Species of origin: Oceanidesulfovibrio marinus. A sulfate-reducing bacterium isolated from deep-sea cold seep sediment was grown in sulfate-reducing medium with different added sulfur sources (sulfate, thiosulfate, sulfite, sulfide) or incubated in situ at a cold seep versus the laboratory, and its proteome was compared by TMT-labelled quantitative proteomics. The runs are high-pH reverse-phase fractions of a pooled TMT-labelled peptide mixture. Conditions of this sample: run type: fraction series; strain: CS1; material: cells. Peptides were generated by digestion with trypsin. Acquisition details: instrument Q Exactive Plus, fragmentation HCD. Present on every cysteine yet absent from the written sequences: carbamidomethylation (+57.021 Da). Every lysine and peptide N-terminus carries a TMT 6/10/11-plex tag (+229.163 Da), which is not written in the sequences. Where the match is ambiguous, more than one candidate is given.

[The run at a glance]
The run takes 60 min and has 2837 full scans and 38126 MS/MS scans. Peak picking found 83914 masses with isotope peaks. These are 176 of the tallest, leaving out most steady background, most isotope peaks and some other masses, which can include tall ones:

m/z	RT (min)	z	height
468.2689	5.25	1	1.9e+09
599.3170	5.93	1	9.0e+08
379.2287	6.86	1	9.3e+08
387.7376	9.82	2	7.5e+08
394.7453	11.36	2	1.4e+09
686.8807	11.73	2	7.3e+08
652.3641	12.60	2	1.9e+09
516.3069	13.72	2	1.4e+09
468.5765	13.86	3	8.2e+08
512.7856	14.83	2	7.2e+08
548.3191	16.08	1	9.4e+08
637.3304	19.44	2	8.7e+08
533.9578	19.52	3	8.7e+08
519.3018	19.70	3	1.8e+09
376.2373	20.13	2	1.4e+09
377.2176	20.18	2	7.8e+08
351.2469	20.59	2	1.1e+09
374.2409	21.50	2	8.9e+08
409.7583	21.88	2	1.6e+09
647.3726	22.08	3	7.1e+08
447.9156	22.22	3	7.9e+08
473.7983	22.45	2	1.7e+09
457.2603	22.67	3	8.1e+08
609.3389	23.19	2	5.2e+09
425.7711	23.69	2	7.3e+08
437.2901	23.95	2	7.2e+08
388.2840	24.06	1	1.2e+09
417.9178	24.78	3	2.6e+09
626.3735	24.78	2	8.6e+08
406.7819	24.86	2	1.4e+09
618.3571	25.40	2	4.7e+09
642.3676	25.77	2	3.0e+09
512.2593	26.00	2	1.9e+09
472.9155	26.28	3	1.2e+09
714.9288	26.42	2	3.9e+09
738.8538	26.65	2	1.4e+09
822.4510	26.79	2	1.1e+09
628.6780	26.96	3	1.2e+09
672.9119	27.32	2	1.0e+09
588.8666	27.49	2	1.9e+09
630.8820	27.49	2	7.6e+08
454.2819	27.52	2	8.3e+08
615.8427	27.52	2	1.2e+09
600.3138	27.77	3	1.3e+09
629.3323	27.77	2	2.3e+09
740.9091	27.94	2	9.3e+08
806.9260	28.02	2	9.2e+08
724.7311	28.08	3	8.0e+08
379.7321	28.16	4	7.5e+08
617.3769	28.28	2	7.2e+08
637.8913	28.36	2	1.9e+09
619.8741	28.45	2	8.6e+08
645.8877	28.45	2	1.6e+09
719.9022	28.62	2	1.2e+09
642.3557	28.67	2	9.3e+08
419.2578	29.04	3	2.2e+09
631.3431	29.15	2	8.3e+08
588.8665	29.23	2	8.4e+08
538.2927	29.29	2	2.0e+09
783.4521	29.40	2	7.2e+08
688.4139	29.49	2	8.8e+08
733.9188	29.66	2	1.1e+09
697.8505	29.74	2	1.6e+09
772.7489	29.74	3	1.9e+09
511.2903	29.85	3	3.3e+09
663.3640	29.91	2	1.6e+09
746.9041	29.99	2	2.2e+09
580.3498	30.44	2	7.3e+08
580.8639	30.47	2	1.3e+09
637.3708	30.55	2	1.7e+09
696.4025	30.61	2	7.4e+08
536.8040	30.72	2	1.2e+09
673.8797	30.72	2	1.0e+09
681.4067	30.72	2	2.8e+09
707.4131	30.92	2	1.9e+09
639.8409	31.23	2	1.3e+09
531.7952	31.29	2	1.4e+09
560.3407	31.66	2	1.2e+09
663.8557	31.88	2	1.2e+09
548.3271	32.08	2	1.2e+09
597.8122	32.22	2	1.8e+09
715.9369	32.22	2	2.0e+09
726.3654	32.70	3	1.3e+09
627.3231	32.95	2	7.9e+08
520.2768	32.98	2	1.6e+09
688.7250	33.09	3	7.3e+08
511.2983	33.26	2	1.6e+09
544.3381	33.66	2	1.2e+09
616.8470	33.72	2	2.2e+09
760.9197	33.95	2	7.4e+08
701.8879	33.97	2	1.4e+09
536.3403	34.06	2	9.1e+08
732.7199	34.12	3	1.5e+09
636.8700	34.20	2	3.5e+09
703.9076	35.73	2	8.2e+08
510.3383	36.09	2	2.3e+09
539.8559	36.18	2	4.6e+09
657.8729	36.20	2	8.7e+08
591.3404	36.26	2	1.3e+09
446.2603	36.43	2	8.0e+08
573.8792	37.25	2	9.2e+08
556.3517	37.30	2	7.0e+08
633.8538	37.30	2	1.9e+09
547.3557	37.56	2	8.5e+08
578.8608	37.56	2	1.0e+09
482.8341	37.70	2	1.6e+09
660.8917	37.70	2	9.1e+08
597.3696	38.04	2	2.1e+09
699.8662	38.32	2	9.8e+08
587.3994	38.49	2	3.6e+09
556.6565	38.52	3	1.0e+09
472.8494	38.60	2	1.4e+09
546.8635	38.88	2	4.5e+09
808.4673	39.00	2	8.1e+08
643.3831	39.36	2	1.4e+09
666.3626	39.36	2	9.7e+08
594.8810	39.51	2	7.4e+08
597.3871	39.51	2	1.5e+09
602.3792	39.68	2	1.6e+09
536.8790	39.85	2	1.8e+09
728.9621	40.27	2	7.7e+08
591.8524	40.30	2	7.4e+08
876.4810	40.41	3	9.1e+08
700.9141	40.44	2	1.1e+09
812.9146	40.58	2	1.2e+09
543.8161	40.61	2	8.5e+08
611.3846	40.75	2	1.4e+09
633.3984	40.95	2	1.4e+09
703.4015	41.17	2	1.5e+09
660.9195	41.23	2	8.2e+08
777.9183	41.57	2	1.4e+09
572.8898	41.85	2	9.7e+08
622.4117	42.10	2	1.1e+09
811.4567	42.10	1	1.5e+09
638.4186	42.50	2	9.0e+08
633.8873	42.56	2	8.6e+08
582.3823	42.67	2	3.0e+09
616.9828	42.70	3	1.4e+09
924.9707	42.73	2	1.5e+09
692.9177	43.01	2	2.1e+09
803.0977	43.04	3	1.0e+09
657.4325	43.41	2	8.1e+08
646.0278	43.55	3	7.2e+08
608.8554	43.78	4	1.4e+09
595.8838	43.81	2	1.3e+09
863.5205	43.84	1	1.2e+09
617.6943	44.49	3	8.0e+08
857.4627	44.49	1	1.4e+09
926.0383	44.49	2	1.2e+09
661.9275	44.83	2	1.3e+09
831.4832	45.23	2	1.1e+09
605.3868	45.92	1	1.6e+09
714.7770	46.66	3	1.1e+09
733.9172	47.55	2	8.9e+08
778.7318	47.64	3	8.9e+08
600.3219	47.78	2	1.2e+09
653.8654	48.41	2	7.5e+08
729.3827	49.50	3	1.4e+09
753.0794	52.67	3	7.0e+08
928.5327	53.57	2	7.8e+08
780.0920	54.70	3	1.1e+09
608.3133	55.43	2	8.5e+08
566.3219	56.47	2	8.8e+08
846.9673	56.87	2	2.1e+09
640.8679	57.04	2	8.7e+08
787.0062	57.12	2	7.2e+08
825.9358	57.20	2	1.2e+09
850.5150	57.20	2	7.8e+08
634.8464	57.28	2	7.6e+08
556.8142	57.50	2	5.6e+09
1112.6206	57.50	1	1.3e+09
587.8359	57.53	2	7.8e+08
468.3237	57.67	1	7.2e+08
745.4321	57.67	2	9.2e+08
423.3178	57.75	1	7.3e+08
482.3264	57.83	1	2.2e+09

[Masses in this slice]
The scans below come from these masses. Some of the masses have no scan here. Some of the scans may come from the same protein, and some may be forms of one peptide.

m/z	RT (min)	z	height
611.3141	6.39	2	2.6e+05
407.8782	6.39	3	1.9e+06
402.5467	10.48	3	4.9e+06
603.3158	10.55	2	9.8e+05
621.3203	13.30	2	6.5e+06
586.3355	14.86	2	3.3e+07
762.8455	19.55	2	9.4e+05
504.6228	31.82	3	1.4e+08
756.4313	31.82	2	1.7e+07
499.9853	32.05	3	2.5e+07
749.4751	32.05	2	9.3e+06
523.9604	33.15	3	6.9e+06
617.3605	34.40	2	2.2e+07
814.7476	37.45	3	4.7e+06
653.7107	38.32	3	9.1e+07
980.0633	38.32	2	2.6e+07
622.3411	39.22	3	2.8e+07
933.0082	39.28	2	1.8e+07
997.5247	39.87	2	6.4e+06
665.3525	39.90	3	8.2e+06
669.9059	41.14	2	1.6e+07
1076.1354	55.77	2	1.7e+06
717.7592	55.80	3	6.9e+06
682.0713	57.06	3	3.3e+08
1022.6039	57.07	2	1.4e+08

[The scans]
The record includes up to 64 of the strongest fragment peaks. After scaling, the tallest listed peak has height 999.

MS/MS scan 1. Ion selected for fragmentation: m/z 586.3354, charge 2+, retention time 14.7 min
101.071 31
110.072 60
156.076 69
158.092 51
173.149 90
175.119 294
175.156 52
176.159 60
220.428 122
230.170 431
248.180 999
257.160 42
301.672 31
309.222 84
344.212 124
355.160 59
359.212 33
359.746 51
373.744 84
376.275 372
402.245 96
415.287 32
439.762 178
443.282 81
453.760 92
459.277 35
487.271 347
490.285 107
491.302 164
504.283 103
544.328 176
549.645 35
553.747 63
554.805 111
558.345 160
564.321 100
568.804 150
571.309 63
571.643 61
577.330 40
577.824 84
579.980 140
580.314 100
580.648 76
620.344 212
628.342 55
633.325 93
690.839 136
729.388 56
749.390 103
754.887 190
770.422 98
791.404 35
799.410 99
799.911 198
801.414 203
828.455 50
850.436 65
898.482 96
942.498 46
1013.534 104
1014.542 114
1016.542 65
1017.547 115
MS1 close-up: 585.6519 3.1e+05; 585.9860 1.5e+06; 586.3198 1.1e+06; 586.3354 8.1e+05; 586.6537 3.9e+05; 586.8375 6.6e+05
Ranked matches:
#1 NVTPEQVR	firm, 99%
Protein: N-(5'-phosphoribosyl)anthranilate isomerase (trpF, A0A6P1ZNW3)
Matched peaks:
ion	m/z
y1	175.12
y3	402.25
y5	628.34
y6	729.39
y7	828.46
b1	344.21
b2	443.28
b3	544.33
b5	770.42
b6	898.48
y1-NH3	158.09
y2-NH3	257.16
a2	415.29
precursor-H2O^2	577.33
precursor-NH3^2	577.82
imm. Q	101.07
whole tag	230.17

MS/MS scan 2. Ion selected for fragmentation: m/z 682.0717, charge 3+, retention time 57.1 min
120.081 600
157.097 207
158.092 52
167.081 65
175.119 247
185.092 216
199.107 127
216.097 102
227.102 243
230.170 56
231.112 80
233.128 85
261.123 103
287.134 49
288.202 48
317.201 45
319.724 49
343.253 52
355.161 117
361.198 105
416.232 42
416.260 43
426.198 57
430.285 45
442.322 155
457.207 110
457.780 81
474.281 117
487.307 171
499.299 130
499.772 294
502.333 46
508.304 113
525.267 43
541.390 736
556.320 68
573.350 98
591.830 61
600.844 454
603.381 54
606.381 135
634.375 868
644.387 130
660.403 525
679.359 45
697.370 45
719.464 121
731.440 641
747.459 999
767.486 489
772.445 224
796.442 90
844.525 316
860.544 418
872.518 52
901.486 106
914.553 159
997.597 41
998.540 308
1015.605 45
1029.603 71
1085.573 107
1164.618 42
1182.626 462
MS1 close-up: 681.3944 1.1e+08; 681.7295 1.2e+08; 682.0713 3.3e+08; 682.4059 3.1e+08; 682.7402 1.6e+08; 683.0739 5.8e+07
Ranked matches:
#1 LVVPEFTNALAGTTLLR	firm, 99%
Protein: Aminodeoxychorismate lyase (E8L03_08820, A0ABX6NFM4)
Matched peaks:
ion	m/z
y1	175.12
y2	288.20
y4	502.33
y5	603.38
y6	660.40
y7	731.44
y8	844.53
y10	1029.60
b1	343.25
b2	442.32
b3	541.39
b5	767.49
b6	914.55
b7	1015.61
y1-NH3	158.09
b7-H2O	997.60
int(TNA)	287.13
imm. F	120.08
whole tag	230.17

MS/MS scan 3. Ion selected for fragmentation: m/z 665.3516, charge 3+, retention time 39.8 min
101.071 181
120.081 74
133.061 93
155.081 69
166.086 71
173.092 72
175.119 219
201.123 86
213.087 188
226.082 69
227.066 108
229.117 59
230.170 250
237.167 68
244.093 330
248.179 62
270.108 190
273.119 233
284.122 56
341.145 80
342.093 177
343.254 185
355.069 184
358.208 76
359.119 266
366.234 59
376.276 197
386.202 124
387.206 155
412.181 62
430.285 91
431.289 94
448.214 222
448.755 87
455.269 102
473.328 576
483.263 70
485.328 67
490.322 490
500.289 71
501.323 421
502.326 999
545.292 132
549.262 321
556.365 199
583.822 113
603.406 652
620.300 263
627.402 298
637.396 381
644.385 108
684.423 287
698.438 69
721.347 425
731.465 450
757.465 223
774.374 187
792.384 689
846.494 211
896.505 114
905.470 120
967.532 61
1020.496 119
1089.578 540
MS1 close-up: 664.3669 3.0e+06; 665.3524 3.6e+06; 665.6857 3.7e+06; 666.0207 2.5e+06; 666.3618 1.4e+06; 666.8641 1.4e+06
Ranked matches:
#1 IFIQDQDIATATGSER	firm, 99%
Protein: ATP-binding cassette domain-containing protein (DQK91_08320, A0A6P1ZIR9)
Matched peaks:
ion	m/z
y1	175.12
y4	448.21
y5	549.26
y6	620.30
y7	721.35
y8	792.38
y9	905.47
y10	1020.50
b1	343.25
b2	490.32
b3	603.41
b4	731.47
b5	846.49
b7	1089.58
y8-H2O	774.37
int(DQD)	359.12
imm. Q	101.07
imm. F	120.08
whole tag	230.17

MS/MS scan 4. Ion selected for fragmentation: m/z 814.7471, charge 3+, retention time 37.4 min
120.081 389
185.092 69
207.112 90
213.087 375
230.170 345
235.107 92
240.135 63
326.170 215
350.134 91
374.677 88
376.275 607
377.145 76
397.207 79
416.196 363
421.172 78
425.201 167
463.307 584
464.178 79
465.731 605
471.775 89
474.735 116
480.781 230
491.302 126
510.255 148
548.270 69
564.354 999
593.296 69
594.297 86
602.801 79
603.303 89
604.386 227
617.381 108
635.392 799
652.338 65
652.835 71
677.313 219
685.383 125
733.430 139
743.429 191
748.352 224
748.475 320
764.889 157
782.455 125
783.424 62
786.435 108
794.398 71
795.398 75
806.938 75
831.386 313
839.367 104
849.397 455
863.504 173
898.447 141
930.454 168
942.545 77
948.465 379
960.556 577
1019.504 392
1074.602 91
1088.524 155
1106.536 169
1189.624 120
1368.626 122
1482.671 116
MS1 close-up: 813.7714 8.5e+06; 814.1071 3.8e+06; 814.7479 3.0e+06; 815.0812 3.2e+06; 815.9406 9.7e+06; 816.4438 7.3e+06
Ranked matches:
#1 SCAEATVASFDNPDLATSK	firm, 99%
Protein: Diguanylate phosphodiesterase (DQK91_03345, A0A6P1ZJC7)
Matched peaks:
ion	m/z
y1	376.28
y2	463.31
y3	564.35
y4	635.39
y5	748.48
y6	863.50
y7	960.56
y7^2	480.78
y8	1074.60
y9	1189.62
b3	548.27
b4	677.31
b5	748.35
b6	849.40
b7	948.47
b8	1019.50
b9	1106.54
b11	1368.63
b12	1482.67
y4-H2O	617.38
y7-H2O	942.55
y7-H2O^2	471.78
b6-H2O	831.39
b7-H2O	930.45
b9-H2O	1088.52
int(PD-CO)	185.09
int(SF-CO)	207.11
int(PD)	213.09
int(SF)	235.11
int(PDL)	326.17
int(SFD)	350.13
int(FDN)	377.15
int(PDLA)	397.21
int(ASFD)	421.17
int(SFDN)	464.18
imm. F	120.08
whole tag	230.17

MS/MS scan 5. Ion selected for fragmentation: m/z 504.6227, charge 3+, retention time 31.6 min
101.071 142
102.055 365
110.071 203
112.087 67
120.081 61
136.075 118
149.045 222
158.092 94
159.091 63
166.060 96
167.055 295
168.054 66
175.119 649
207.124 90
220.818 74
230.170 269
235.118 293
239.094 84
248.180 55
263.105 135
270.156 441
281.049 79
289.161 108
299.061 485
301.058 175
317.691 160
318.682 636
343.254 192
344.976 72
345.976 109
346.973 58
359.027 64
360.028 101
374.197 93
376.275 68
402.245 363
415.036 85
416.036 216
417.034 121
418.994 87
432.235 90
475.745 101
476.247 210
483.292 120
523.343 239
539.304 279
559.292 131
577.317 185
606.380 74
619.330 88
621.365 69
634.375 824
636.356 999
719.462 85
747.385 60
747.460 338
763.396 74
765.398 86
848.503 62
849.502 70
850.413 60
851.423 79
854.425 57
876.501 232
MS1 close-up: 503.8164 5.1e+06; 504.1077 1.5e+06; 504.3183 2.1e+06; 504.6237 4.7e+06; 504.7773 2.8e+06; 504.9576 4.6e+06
Ranked matches:
#1 LYQLEPHINR	firm, 99%
Protein: Aminodeoxychorismate lyase (E8L03_08820, A0ABX6NFM4)
Matched peaks:
ion	m/z
y1	175.12
y2	289.16
y3	402.25
y4	539.30
y4^2	270.16
y5	636.36
y5^2	318.68
y6	765.40
b1	343.25
b3	634.38
b4	747.46
b5	876.50
y1-NH3	158.09
y5-NH3	619.33
y6-H2O	747.39
y6-H2O^2	374.20
a3	606.38
a4	719.46
a5	848.50
int(PH-CO)	207.12
int(PH)	235.12
imm. Q	101.07
imm. E	102.06
imm. H	110.07
imm. R-NH3	112.09
imm. Y	136.08
whole tag	230.17

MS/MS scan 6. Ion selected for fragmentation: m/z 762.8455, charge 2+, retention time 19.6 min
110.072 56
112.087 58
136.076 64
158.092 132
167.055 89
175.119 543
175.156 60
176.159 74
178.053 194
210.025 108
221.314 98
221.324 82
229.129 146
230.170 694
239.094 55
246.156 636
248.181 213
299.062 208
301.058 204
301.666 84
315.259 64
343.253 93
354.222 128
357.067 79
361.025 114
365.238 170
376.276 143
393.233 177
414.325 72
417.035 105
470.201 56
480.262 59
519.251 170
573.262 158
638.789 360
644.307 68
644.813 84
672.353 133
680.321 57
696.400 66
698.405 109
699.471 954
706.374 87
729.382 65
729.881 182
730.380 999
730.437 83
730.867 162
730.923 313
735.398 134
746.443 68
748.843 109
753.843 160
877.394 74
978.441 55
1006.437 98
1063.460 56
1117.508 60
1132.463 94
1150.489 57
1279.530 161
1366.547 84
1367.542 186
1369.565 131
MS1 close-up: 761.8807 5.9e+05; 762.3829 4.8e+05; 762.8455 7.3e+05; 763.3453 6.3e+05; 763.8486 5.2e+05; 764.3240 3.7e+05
Ranked matches: no reliable match

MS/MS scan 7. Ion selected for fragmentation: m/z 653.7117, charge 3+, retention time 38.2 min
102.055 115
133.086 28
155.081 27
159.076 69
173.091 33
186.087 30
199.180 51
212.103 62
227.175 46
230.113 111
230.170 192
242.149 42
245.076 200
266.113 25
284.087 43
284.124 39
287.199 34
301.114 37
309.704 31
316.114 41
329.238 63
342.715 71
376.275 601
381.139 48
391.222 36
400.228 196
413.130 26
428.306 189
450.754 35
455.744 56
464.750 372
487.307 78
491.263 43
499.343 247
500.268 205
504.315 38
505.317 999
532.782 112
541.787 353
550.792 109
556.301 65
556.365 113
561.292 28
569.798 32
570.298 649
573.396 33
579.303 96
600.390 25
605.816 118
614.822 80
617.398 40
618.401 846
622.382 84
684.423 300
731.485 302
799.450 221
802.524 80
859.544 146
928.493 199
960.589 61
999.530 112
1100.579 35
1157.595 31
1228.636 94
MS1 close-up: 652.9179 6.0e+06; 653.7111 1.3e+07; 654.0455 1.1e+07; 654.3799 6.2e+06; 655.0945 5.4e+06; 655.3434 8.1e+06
Ranked matches:
#1 VVAGQDEATGALLEK	firm, 99%
Protein: Nucleotide sugar dehydrogenase (DQK91_13895, A0A6P1ZHS2)
Matched peaks:
ion	m/z
y1	376.28
y2	505.32
y3	618.40
y3^2	309.70
y4	731.49
y5	802.52
y6	859.54
y7	960.59
b1	329.24
b2	428.31
b3	499.34
b4	556.37
b5	684.42
b6	799.45
b7	928.49
b8	999.53
b9	1100.58
b10	1157.60
b11	1228.64
y2-H2O	487.31
y3-H2O	600.39
int(AT-H2O)	155.08
int(TG)	159.08
int(AT)	173.09
int(GQ)	186.09
int(LL-CO)	199.18
int(ATG-H2O)	212.10
int(LL)	227.18
int(ATG)	230.11
int(GAL)	242.15
int(DE)	245.08
int(GQD)	301.11
int(DEA)	316.11
imm. E	102.06
whole tag	230.17

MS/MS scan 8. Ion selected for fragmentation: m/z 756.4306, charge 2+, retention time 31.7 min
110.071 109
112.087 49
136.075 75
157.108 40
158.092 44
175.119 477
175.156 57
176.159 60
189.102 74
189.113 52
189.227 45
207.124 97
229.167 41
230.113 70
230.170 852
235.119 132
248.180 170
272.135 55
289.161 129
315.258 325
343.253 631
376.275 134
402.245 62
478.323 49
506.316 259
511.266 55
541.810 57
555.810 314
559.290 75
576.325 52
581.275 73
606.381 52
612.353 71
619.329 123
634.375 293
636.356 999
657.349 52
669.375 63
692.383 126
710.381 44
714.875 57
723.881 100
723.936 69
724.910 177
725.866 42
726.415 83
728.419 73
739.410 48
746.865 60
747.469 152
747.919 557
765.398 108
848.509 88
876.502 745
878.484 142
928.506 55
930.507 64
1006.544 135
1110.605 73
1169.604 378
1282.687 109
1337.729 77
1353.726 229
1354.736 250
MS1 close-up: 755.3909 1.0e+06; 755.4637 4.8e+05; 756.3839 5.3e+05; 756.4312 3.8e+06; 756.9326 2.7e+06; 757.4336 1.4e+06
The same neutral mass as scan 5, in a different charge state and at about the same time. The peaks in common include that scan's b1, b3, b5, y1, y2, y3, y5 and y6.
Ranked matches:
#1 LYQLEPHINR	firm, 99%
Protein: Aminodeoxychorismate lyase (E8L03_08820, A0ABX6NFM4)
Matched peaks:
ion	m/z
y1	175.12
y2	289.16
y3	402.25
y5	636.36
y6	765.40
y7	878.48
y8	1006.54
y9	1169.60
b1	343.25
b2	506.32
b3	634.38
b5	876.50
b7	1110.61
b7^2	555.81
b8^2	612.35
b9	1337.73
b9^2	669.38
y1-H2O	157.11
y1-NH3	158.09
y2-NH3	272.14
y5-NH3	619.33
a1	315.26
a2	478.32
a3	606.38
a5	848.51
precursor-NH3^2	747.92
int(PH-CO)	207.12
int(PH)	235.12
imm. H	110.07
imm. R-NH3	112.09
imm. Y	136.08
whole tag	230.17

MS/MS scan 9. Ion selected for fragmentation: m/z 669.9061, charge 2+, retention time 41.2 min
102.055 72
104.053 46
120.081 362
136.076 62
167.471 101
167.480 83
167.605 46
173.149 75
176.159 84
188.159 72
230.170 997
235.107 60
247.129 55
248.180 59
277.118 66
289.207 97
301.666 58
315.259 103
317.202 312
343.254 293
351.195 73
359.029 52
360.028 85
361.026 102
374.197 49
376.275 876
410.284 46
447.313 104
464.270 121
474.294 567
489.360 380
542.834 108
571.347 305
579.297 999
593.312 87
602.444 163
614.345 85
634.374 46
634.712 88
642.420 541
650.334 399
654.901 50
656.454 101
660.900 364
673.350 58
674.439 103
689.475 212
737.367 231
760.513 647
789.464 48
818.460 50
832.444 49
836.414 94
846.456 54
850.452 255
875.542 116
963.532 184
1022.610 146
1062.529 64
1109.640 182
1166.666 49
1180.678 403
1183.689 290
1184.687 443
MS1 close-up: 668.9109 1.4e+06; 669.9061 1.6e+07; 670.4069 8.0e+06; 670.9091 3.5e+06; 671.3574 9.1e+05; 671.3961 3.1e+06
Ranked matches:
#1 SFDASLLK	firm, 99%
Protein: N-(5'-phosphoribosyl)anthranilate isomerase (trpF, A0A6P1ZNW3)
Matched peaks:
ion	m/z
y1	376.28
y2	489.36
y3	602.44
y4	689.48
y5	760.51
y6	875.54
y7	1022.61
b1	317.20
b2	464.27
b3	579.30
b4	650.33
b5	737.37
b6	850.45
b7	963.53
b6-H2O	832.44
a1	289.21
precursor-H2O^2	660.90
imm. F	120.08
whole tag	230.17

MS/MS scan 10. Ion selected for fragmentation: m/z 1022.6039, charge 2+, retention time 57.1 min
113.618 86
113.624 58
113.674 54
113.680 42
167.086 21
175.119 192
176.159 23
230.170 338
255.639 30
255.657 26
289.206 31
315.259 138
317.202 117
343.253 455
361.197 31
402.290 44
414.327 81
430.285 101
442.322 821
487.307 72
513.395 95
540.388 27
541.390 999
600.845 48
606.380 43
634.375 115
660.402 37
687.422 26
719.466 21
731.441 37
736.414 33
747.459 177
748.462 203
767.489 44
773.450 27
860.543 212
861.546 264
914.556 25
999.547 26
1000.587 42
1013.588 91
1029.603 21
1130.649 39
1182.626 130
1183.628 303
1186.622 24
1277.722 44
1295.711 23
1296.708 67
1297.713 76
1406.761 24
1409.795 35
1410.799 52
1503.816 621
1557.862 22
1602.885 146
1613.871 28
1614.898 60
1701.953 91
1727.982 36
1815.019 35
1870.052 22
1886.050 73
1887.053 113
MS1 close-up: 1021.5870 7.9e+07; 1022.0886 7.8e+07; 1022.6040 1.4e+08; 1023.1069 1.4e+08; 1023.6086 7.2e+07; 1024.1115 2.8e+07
Same neutral mass as scan 2, in a different charge state and at about the same time. The peaks in common include that scan's b2, b3, b5, b6, y1, y6, y7 and y10.
Ranked matches:
#1 LVVPEFTNALAGTTLLR	firm, 99%
Protein: Aminodeoxychorismate lyase (E8L03_08820, A0ABX6NFM4)
Matched peaks:
ion	m/z
y1	175.12
y6	660.40
y7	731.44
y10	1029.60
y11	1130.65
y12	1277.72
y13	1406.76
y14	1503.82
y15	1602.89
y16	1701.95
b1	343.25
b2	442.32
b3	541.39
b5	767.49
b6	914.56
a1	315.26
a2	414.33
a3	513.40
precursor-H2O^2	1013.59
whole tag	230.17

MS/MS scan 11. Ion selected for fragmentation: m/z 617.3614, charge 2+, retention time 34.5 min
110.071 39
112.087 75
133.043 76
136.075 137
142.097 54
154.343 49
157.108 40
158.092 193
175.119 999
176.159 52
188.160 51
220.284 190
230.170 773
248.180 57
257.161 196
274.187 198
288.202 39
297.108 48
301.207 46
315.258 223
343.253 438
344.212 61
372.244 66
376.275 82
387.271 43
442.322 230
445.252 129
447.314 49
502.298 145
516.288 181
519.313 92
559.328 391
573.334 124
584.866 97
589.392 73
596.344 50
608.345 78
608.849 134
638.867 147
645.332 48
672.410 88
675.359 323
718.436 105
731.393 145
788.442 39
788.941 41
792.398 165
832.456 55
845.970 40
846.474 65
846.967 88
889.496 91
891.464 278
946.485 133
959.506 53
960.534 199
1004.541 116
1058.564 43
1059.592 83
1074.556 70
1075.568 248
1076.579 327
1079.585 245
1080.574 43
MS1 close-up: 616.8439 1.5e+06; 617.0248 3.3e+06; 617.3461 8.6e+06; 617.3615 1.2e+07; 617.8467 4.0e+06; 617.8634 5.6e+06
Ranked matches:
#1 LVFENGAVR	firm, 99%
Protein: ATP-binding cassette domain-containing protein (E8L03_11710, A0ABX6NIN9)
Matched peaks:
ion	m/z
y1	175.12
y2	274.19
y5	516.29
y6	645.33
y7	792.40
y8	891.46
b1	343.25
b2	442.32
b3	589.39
b4	718.44
b6	889.50
b7	960.53
b8	1059.59
y1-H2O	157.11
y1-NH3	158.09
y2-NH3	257.16
a1	315.26
precursor-NH3^2	608.85
imm. R-NH3	112.09
whole tag	230.17
Another precursor seems to contribute: AAFPDVEVR [z=2] - b2 372.24, y4 502.30, b3 519.31, b5 731.39, b7 959.51, b8 1058.56

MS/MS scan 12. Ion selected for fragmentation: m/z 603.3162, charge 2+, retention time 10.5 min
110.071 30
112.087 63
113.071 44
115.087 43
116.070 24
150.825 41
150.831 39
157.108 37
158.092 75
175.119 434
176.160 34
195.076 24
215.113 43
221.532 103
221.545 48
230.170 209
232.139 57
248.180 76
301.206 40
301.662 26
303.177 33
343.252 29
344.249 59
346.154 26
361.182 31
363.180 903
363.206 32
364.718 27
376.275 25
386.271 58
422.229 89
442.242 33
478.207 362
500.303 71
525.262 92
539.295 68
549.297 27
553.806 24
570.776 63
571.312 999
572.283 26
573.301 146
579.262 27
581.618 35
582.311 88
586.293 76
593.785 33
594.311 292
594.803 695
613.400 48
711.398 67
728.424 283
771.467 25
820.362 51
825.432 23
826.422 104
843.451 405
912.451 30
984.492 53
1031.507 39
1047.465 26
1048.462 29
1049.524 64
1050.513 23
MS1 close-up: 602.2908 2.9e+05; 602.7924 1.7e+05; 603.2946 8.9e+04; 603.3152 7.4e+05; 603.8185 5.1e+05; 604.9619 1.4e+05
Ranked matches:
#1 RINDDMGR	firm, 99%
Protein: Nucleotide sugar dehydrogenase (DQK91_13895, A0A6P1ZHS2)
Matched peaks:
ion	m/z
y1	175.12
y2	232.14
y3	363.18
y4	478.21
y7	820.36
b1	386.27
b3	613.40
b4	728.42
b4^2	364.72
b5	843.45
b5^2	422.23
b7	1031.51
y1-H2O	157.11
y1-NH3	158.09
y2-NH3	215.11
y3-NH3	346.15
b4-NH3	711.40
b5-NH3	826.42
precursor-H2O^2	594.31
precursor-NH3^2	594.80
imm. R-NH3	112.09
whole tag	230.17

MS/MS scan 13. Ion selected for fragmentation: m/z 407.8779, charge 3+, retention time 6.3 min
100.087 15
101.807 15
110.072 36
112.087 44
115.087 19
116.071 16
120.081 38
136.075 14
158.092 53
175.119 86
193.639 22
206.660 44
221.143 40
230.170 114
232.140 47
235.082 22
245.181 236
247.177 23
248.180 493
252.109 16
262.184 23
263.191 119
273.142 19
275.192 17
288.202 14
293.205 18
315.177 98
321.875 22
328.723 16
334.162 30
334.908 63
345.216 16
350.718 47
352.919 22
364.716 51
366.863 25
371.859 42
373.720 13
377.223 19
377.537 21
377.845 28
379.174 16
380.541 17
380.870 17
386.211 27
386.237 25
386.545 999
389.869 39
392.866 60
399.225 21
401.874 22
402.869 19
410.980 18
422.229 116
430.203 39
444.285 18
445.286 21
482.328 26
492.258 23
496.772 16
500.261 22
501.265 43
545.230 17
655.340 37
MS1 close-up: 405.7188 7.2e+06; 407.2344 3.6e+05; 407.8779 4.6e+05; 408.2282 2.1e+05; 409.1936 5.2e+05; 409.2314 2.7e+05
Compared with scan 12, the neutral mass is about 15.99 Da heavier. Recurring here: scan 12's b4^2, b5^2, y1 and y2. Moved by the same mass: scan 12's y3 to 379.17.
Ranked matches:
#1 RINDDM[Oxidation]GR	good, 90%
Protein: Nucleotide sugar dehydrogenase (DQK91_13895, A0A6P1ZHS2)
Matched peaks:
ion	m/z
y1	175.12
y2	232.14
y3	379.17
b1^2	193.64
b4^2	364.72
b5^2	422.23
y1-NH3	158.09
y3-CH4SO	315.18
y4-CH4SO	430.20
y5-CH4SO	545.23
b2-NH3	482.33
precursor-CH4SO^3	386.55
precursor-H2O^3	401.87
imm. R-NH3	112.09
whole tag	230.17

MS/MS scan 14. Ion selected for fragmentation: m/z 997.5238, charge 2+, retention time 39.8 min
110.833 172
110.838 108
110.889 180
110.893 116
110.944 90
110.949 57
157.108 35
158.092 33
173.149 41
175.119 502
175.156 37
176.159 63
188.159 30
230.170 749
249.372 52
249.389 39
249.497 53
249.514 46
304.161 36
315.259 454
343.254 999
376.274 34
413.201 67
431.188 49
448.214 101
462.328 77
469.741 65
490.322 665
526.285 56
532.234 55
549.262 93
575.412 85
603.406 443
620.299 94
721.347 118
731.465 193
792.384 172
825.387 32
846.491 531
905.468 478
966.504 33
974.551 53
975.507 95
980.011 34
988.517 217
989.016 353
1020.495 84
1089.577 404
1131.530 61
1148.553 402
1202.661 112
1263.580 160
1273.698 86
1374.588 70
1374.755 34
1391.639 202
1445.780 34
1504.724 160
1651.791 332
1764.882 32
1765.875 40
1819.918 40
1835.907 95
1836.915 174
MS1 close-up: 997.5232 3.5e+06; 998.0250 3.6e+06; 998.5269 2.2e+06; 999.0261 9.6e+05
Same neutral mass as scan 3, at another charge and at about the same time. Recurring here: scan 3's y1, y4, y5, y6, y7, y8, y9 and y10.
Ranked matches:
#1 IFIQDQDIATATGSER	firm, 99%
Protein: ATP-binding cassette domain-containing protein (DQK91_08320, A0A6P1ZIR9)
Matched peaks:
ion	m/z
y1	175.12
y2	304.16
y4	448.21
y5	549.26
y6	620.30
y7	721.35
y8	792.38
y9	905.47
y10	1020.50
y11	1148.55
y12	1263.58
y13	1391.64
y14	1504.72
y15	1651.79
b1	343.25
b2	490.32
b3	603.41
b4	731.47
b5	846.49
b6	974.55
b7	1089.58
b8	1202.66
b9	1273.70
b10	1374.76
b11	1445.78
b15	1819.92
y1-H2O	157.11
y1-NH3	158.09
y4-NH3	431.19
y5-NH3	532.23
y11-NH3	1131.53
a1	315.26
a2	462.33
a3	575.41
precursor-H2O^2	988.52
precursor-NH3^2	989.02
whole tag	230.17

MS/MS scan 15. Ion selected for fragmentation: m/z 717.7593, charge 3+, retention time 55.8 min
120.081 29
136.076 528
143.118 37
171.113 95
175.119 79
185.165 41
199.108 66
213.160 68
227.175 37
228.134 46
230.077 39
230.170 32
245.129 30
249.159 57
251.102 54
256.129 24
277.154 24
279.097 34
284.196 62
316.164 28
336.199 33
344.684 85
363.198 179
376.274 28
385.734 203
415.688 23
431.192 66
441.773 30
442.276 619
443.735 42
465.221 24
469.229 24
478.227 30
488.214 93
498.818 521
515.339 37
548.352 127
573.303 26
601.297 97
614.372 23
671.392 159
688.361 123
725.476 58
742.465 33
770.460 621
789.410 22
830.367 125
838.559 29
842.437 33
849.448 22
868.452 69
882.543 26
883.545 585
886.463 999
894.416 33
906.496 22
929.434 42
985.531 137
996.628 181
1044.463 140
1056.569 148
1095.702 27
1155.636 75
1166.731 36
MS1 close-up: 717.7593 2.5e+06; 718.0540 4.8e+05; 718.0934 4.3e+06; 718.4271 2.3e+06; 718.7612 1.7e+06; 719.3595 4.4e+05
Ranked matches:
#1 LAEAGVIIVAVPTPIDTSR	firm, 99%
Protein: Nucleotide sugar dehydrogenase (DQK91_13895, A0A6P1ZHS2)
Matched peaks:
ion	m/z
y1	175.12
y3	363.20
y4	478.23
y6	688.36
y6^2	344.68
y7	789.41
y8	886.46
y8^2	443.74
y9	985.53
y10	1056.57
y11	1155.64
b4	614.37
b5	671.39
b6	770.46
b7	883.55
b8	996.63
b9	1095.70
b10	1166.73
y5-H2O	573.30
y8-H2O	868.45
a3	515.34
a6	742.47
int(VA-CO)	143.12
int(VA)	171.11
int(VI-CO)	185.17
int(PT)	199.11
int(VI)	213.16
int(II)	227.18
int(AGV)	228.13
int(IVA)	284.20
whole tag	230.17

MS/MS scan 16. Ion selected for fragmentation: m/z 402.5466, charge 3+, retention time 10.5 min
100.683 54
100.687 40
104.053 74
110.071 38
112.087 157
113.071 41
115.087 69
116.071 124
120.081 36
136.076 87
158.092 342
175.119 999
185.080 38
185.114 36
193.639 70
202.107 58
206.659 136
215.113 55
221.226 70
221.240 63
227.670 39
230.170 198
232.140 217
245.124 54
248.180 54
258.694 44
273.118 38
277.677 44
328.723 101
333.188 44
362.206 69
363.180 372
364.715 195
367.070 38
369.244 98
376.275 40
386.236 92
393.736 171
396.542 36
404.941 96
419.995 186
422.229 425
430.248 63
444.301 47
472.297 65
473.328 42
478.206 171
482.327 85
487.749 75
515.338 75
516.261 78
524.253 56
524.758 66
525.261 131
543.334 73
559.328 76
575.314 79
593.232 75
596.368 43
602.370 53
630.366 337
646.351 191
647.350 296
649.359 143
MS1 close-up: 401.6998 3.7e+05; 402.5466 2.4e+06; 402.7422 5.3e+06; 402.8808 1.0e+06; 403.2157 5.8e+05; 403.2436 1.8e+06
Same neutral mass as scan 12, in a different charge state and at about the same time. Recurring here: scan 12's b4^2, b5^2, y1, y2, y3 and y4.
Ranked matches:
#1 RINDDMGR	firm, 99%
Protein: Nucleotide sugar dehydrogenase (DQK91_13895, A0A6P1ZHS2)
Matched peaks:
ion	m/z
y1	175.12
y2	232.14
y3	363.18
y4	478.21
y5	593.23
b1^2	193.64
b4^2	364.72
b5^2	422.23
b6^2	487.75
b7^2	516.26
y1-NH3	158.09
y2-NH3	215.11
b2-NH3	482.33
b3-NH3	596.37
precursor-H2O^3	396.54
imm. M	104.05
imm. R-NH3	112.09
whole tag	230.17

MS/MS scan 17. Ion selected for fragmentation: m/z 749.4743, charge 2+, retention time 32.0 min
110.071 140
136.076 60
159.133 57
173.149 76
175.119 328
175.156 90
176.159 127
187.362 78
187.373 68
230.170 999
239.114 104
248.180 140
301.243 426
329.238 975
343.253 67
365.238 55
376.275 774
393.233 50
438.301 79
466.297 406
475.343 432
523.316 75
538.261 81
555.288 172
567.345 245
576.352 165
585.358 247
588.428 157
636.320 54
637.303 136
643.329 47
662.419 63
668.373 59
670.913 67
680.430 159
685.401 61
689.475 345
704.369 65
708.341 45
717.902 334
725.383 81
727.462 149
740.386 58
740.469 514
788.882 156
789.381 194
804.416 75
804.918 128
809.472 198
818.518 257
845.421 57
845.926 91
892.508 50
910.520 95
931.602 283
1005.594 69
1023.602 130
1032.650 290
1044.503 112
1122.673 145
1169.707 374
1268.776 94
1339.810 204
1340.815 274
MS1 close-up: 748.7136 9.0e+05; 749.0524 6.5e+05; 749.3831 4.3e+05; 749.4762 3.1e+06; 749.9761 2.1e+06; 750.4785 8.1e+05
Ranked matches:
#1 VHTLETIVK	firm, 99%
Protein: Nucleotide sugar dehydrogenase (DQK91_13895, A0A6P1ZHS2)
Matched peaks:
ion	m/z
y1	376.28
y2	475.34
y3	588.43
y4	689.48
y5	818.52
y6	931.60
y7	1032.65
y8	1169.71
y8^2	585.36
b1	329.24
b2	466.30
b3	567.35
b4	680.43
b5	809.47
b6	910.52
b7	1023.60
b8	1122.67
y8-H2O^2	576.35
b4-H2O	662.42
b6-H2O	892.51
b7-H2O	1005.59
a1	301.24
a2	438.30
precursor-H2O^2	740.47
int(HT)	239.11
imm. H	110.07
whole tag	230.17

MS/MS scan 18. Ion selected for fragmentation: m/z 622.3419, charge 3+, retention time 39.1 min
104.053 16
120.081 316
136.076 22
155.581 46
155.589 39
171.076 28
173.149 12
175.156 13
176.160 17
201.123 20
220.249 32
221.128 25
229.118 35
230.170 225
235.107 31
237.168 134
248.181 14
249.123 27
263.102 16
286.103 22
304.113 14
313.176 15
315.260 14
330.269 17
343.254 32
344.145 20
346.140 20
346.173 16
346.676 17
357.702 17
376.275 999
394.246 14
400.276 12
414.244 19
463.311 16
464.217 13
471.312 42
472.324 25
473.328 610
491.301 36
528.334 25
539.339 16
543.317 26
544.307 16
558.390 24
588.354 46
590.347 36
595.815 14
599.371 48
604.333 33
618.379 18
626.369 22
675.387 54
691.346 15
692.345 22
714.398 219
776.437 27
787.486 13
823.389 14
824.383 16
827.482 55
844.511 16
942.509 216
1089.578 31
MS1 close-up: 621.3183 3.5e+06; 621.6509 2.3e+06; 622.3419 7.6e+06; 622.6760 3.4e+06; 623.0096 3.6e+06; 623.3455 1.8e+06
Ranked matches:
#1 LQGADIDFTSDPK	firm, 99%
Protein: Nucleotide sugar dehydrogenase (DQK91_13895, A0A6P1ZHS2)
Matched peaks:
ion	m/z
y1	376.28
y2	473.33
y2^2	237.17
y3	588.35
y4	675.39
y5	776.44
b1	343.25
b2	471.31
b3	528.33
b4	599.37
b5	714.40
b6	827.48
b7	942.51
b8	1089.58
a1	315.26
int(DI-CO)	201.12
int(FT-CO)	221.13
int(DI)	229.12
int(DF-CO)	235.11
int(FT)	249.12
int(DF)	263.10
int(TSD-H2O)	286.10
int(TSD)	304.11
int(DID)	344.15
imm. F	120.08
whole tag	230.17

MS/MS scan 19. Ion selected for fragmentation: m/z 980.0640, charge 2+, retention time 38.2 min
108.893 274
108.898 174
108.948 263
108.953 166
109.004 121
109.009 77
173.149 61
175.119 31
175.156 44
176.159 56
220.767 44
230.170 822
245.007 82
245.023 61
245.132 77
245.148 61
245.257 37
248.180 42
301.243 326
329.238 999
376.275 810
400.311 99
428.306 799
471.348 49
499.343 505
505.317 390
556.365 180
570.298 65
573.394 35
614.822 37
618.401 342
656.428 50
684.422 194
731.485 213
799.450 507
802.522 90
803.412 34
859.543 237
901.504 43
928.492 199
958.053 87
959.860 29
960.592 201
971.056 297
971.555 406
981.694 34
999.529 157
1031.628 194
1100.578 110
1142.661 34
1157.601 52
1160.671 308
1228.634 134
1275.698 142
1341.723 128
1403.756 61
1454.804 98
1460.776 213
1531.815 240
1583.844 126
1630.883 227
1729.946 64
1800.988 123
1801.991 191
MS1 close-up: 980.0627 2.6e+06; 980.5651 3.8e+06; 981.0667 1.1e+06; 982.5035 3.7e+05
The same neutral mass as scan 7, at another charge and at about the same time. Recurring here: that scan's b11, y1, y2, y3, y4, y5, y6 and y7.
Ranked matches:
#1 VVAGQDEATGALLEK	firm, 99%
Protein: Nucleotide sugar dehydrogenase (DQK91_13895, A0A6P1ZHS2)
Matched peaks:
ion	m/z
y1	376.28
y2	505.32
y3	618.40
y4	731.49
y5	802.52
y6	859.54
y7	960.59
y8	1031.63
y9	1160.67
y10	1275.70
y11	1403.76
y12	1460.78
y13	1531.82
y14	1630.88
b1	329.24
b2	428.31
b3	499.34
b4	556.37
b5	684.42
b6	799.45
b7	928.49
b8	999.53
b9	1100.58
b10	1157.60
b11	1228.63
b12	1341.72
b13	1454.80
b14	1583.84
y9-H2O	1142.66
a1	301.24
a2	400.31
a3	471.35
a5	656.43
precursor-H2O^2	971.06
precursor-NH3^2	971.56
whole tag	230.17

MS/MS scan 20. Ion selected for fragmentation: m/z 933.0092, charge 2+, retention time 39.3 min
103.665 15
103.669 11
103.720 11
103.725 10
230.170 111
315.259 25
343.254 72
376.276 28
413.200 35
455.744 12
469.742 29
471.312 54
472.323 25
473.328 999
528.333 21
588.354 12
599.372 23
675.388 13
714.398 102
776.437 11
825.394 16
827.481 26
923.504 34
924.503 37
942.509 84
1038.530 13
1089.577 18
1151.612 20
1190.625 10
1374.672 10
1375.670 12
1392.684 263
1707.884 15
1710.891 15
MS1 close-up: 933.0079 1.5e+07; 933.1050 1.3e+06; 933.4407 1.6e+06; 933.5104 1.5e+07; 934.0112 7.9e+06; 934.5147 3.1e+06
The same neutral mass as scan 18, in a different charge state and at about the same time. Shared peaks include scan 18's b6, b7, b8, y1, y2, y3, y4 and y5.
Ranked matches:
#1 LQGADIDFTSDPK	firm, 99%
Protein: Nucleotide sugar dehydrogenase (DQK91_13895, A0A6P1ZHS2)
Matched peaks:
ion	m/z
y1	376.28
y2	473.33
y3	588.35
y4	675.39
y5	776.44
y6	923.50
y7	1038.53
y8	1151.61
b1	343.25
b2	471.31
b3	528.33
b4	599.37
b5	714.40
b6	827.48
b7	942.51
b8	1089.58
b9	1190.63
b11	1392.68
b11-H2O	1374.67
a1	315.26
whole tag	230.17
y6 M+1	924.50
b11-H2O M+1	1375.67

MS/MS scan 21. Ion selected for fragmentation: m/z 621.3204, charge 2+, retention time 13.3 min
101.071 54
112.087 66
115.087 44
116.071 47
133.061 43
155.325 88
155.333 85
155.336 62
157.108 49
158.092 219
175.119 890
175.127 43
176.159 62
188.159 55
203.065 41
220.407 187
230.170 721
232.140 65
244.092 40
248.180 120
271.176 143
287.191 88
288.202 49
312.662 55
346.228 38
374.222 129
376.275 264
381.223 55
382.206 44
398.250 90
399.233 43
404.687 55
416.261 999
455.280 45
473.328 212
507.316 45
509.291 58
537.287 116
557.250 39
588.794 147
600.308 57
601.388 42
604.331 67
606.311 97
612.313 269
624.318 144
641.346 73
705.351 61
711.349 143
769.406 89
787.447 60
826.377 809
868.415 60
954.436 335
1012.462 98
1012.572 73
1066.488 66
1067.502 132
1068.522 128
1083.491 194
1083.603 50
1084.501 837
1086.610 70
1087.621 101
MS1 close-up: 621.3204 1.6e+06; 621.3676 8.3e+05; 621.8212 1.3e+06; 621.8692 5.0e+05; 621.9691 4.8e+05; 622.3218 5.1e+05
Ranked matches:
#1 GSYSSDQLR	firm, 99%
Protein: DUF72 domain-containing protein (DQK91_03540, A0A6P1ZLC4)
Matched peaks:
ion	m/z
y1	175.12
y2	288.20
y3	416.26
y6	705.35
y7	868.42
b1	287.19
b2	374.22
b3	537.29
b4	624.32
b5	711.35
b6	826.38
b7	954.44
y1-H2O	157.11
y1-NH3	158.09
y2-NH3	271.18
y3-H2O	398.25
y3-NH3	399.23
y5-H2O	600.31
b4-H2O	606.31
a2	346.23
a3	509.29
precursor-H2O^2	612.31
int(SD)	203.07
int(DQ)	244.09
imm. Q	101.07
imm. R-NH3	112.09
whole tag	230.17

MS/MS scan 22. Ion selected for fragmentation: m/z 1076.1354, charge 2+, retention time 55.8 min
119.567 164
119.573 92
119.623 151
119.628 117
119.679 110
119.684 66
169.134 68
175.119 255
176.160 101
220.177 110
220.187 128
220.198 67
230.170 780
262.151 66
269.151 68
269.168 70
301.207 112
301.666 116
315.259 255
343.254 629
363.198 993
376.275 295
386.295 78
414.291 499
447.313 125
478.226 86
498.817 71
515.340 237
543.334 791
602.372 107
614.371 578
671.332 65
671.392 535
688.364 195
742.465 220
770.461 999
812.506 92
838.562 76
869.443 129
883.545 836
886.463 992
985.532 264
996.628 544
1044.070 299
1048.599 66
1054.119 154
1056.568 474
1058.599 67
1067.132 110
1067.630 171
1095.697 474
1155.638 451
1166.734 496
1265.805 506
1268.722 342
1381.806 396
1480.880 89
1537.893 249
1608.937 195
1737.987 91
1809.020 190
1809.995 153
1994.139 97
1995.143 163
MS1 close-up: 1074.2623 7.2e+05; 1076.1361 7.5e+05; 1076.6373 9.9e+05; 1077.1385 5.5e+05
The same neutral mass as scan 15, at another charge and at about the same time. Recurring here: that scan's y1, y3, y4, y6, y8, y9, y10 and y11.
Ranked matches:
#1 LAEAGVIIVAVPTPIDTSR	firm, 99%
Protein: Nucleotide sugar dehydrogenase (DQK91_13895, A0A6P1ZHS2)
Matched peaks:
ion	m/z
y1	175.12
y2	262.15
y3	363.20
y4	478.23
y6	688.36
y8	886.46
y9	985.53
y10	1056.57
y11	1155.64
y12	1268.72
y13	1381.81
y14	1480.88
y15	1537.89
y16	1608.94
y17	1737.99
y18	1809.02
b1	343.25
b2	414.29
b3	543.33
b4	614.37
b5	671.39
b6	770.46
b7	883.55
b8	996.63
b9	1095.70
b10	1166.73
b11	1265.81
y6-NH3	671.33
y8-NH3	869.44
a1	315.26
a2	386.30
a3	515.34
a6	742.47
precursor-H2O^2	1067.13
precursor-NH3^2	1067.63
whole tag	230.17

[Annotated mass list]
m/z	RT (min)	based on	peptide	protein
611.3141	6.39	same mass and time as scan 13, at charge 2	RINDDM[Oxidation]GR	Nucleotide sugar dehydrogenase (A0A6P1ZHS2)
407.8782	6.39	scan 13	RINDDM[Oxidation]GR	Nucleotide sugar dehydrogenase (A0A6P1ZHS2)
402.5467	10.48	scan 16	RINDDMGR	Nucleotide sugar dehydrogenase (A0A6P1ZHS2)
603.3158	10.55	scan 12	RINDDMGR	Nucleotide sugar dehydrogenase (A0A6P1ZHS2)
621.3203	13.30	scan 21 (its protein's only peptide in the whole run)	GSYSSDQLR	DUF72 domain-containing protein (A0A6P1ZLC4) (rests on one peptide)
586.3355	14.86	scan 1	NVTPEQVR	trpF
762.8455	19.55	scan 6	unassigned	-
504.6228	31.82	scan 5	LYQLEPHINR	Aminodeoxychorismate lyase (A0ABX6NFM4)
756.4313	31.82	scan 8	LYQLEPHINR	Aminodeoxychorismate lyase (A0ABX6NFM4)
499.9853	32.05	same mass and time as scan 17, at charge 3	VHTLETIVK	Nucleotide sugar dehydrogenase (A0A6P1ZHS2)
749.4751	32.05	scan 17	VHTLETIVK	Nucleotide sugar dehydrogenase (A0A6P1ZHS2)
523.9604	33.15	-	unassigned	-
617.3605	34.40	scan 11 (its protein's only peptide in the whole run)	LVFENGAVR	ATP-binding cassette domain-containing protein (A0ABX6NIN9) (rests on one peptide)
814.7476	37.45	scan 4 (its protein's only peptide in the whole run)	SCAEATVASFDNPDLATSK	Diguanylate phosphodiesterase (A0A6P1ZJC7) (rests on one peptide)
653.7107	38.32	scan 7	VVAGQDEATGALLEK	Nucleotide sugar dehydrogenase (A0A6P1ZHS2)
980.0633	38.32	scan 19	VVAGQDEATGALLEK	Nucleotide sugar dehydrogenase (A0A6P1ZHS2)
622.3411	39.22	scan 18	LQGADIDFTSDPK	Nucleotide sugar dehydrogenase (A0A6P1ZHS2)
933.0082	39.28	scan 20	LQGADIDFTSDPK	Nucleotide sugar dehydrogenase (A0A6P1ZHS2)
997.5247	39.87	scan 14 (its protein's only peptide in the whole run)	IFIQDQDIATATGSER	ATP-binding cassette domain-containing protein (A0A6P1ZIR9) (rests on one peptide)
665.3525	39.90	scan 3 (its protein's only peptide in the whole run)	IFIQDQDIATATGSER	ATP-binding cassette domain-containing protein (A0A6P1ZIR9) (rests on one peptide)
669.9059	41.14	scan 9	SFDASLLK	trpF
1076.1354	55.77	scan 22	LAEAGVIIVAVPTPIDTSR	Nucleotide sugar dehydrogenase (A0A6P1ZHS2)
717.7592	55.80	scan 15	LAEAGVIIVAVPTPIDTSR	Nucleotide sugar dehydrogenase (A0A6P1ZHS2)
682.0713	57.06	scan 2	LVVPEFTNALAGTTLLR	Aminodeoxychorismate lyase (A0ABX6NFM4)
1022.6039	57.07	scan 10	LVVPEFTNALAGTTLLR	Aminodeoxychorismate lyase (A0ABX6NFM4)

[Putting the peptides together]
- Scans 1 and 9: 2 peptides of N-(5'-phosphoribosyl)anthranilate isomerase (trpF, A0A6P1ZNW3). These scans cover residues 42-49 and 144-151 of its 222 residues.
- Scans 2, 5, 8 and 10: 2 peptides of Aminodeoxychorismate lyase (E8L03_08820, A0ABX6NFM4). These scans cover residues 70-79 and 224-240 of its 316 residues.
- Scans 7, 12, 13, 15, 16, 17, 18, 19, 20 and 22: 5 peptides of Nucleotide sugar dehydrogenase (DQK91_13895, A0A6P1ZHS2). These scans cover residues 65-77, 79-97, 167-190 and 293-300 of its 438 residues.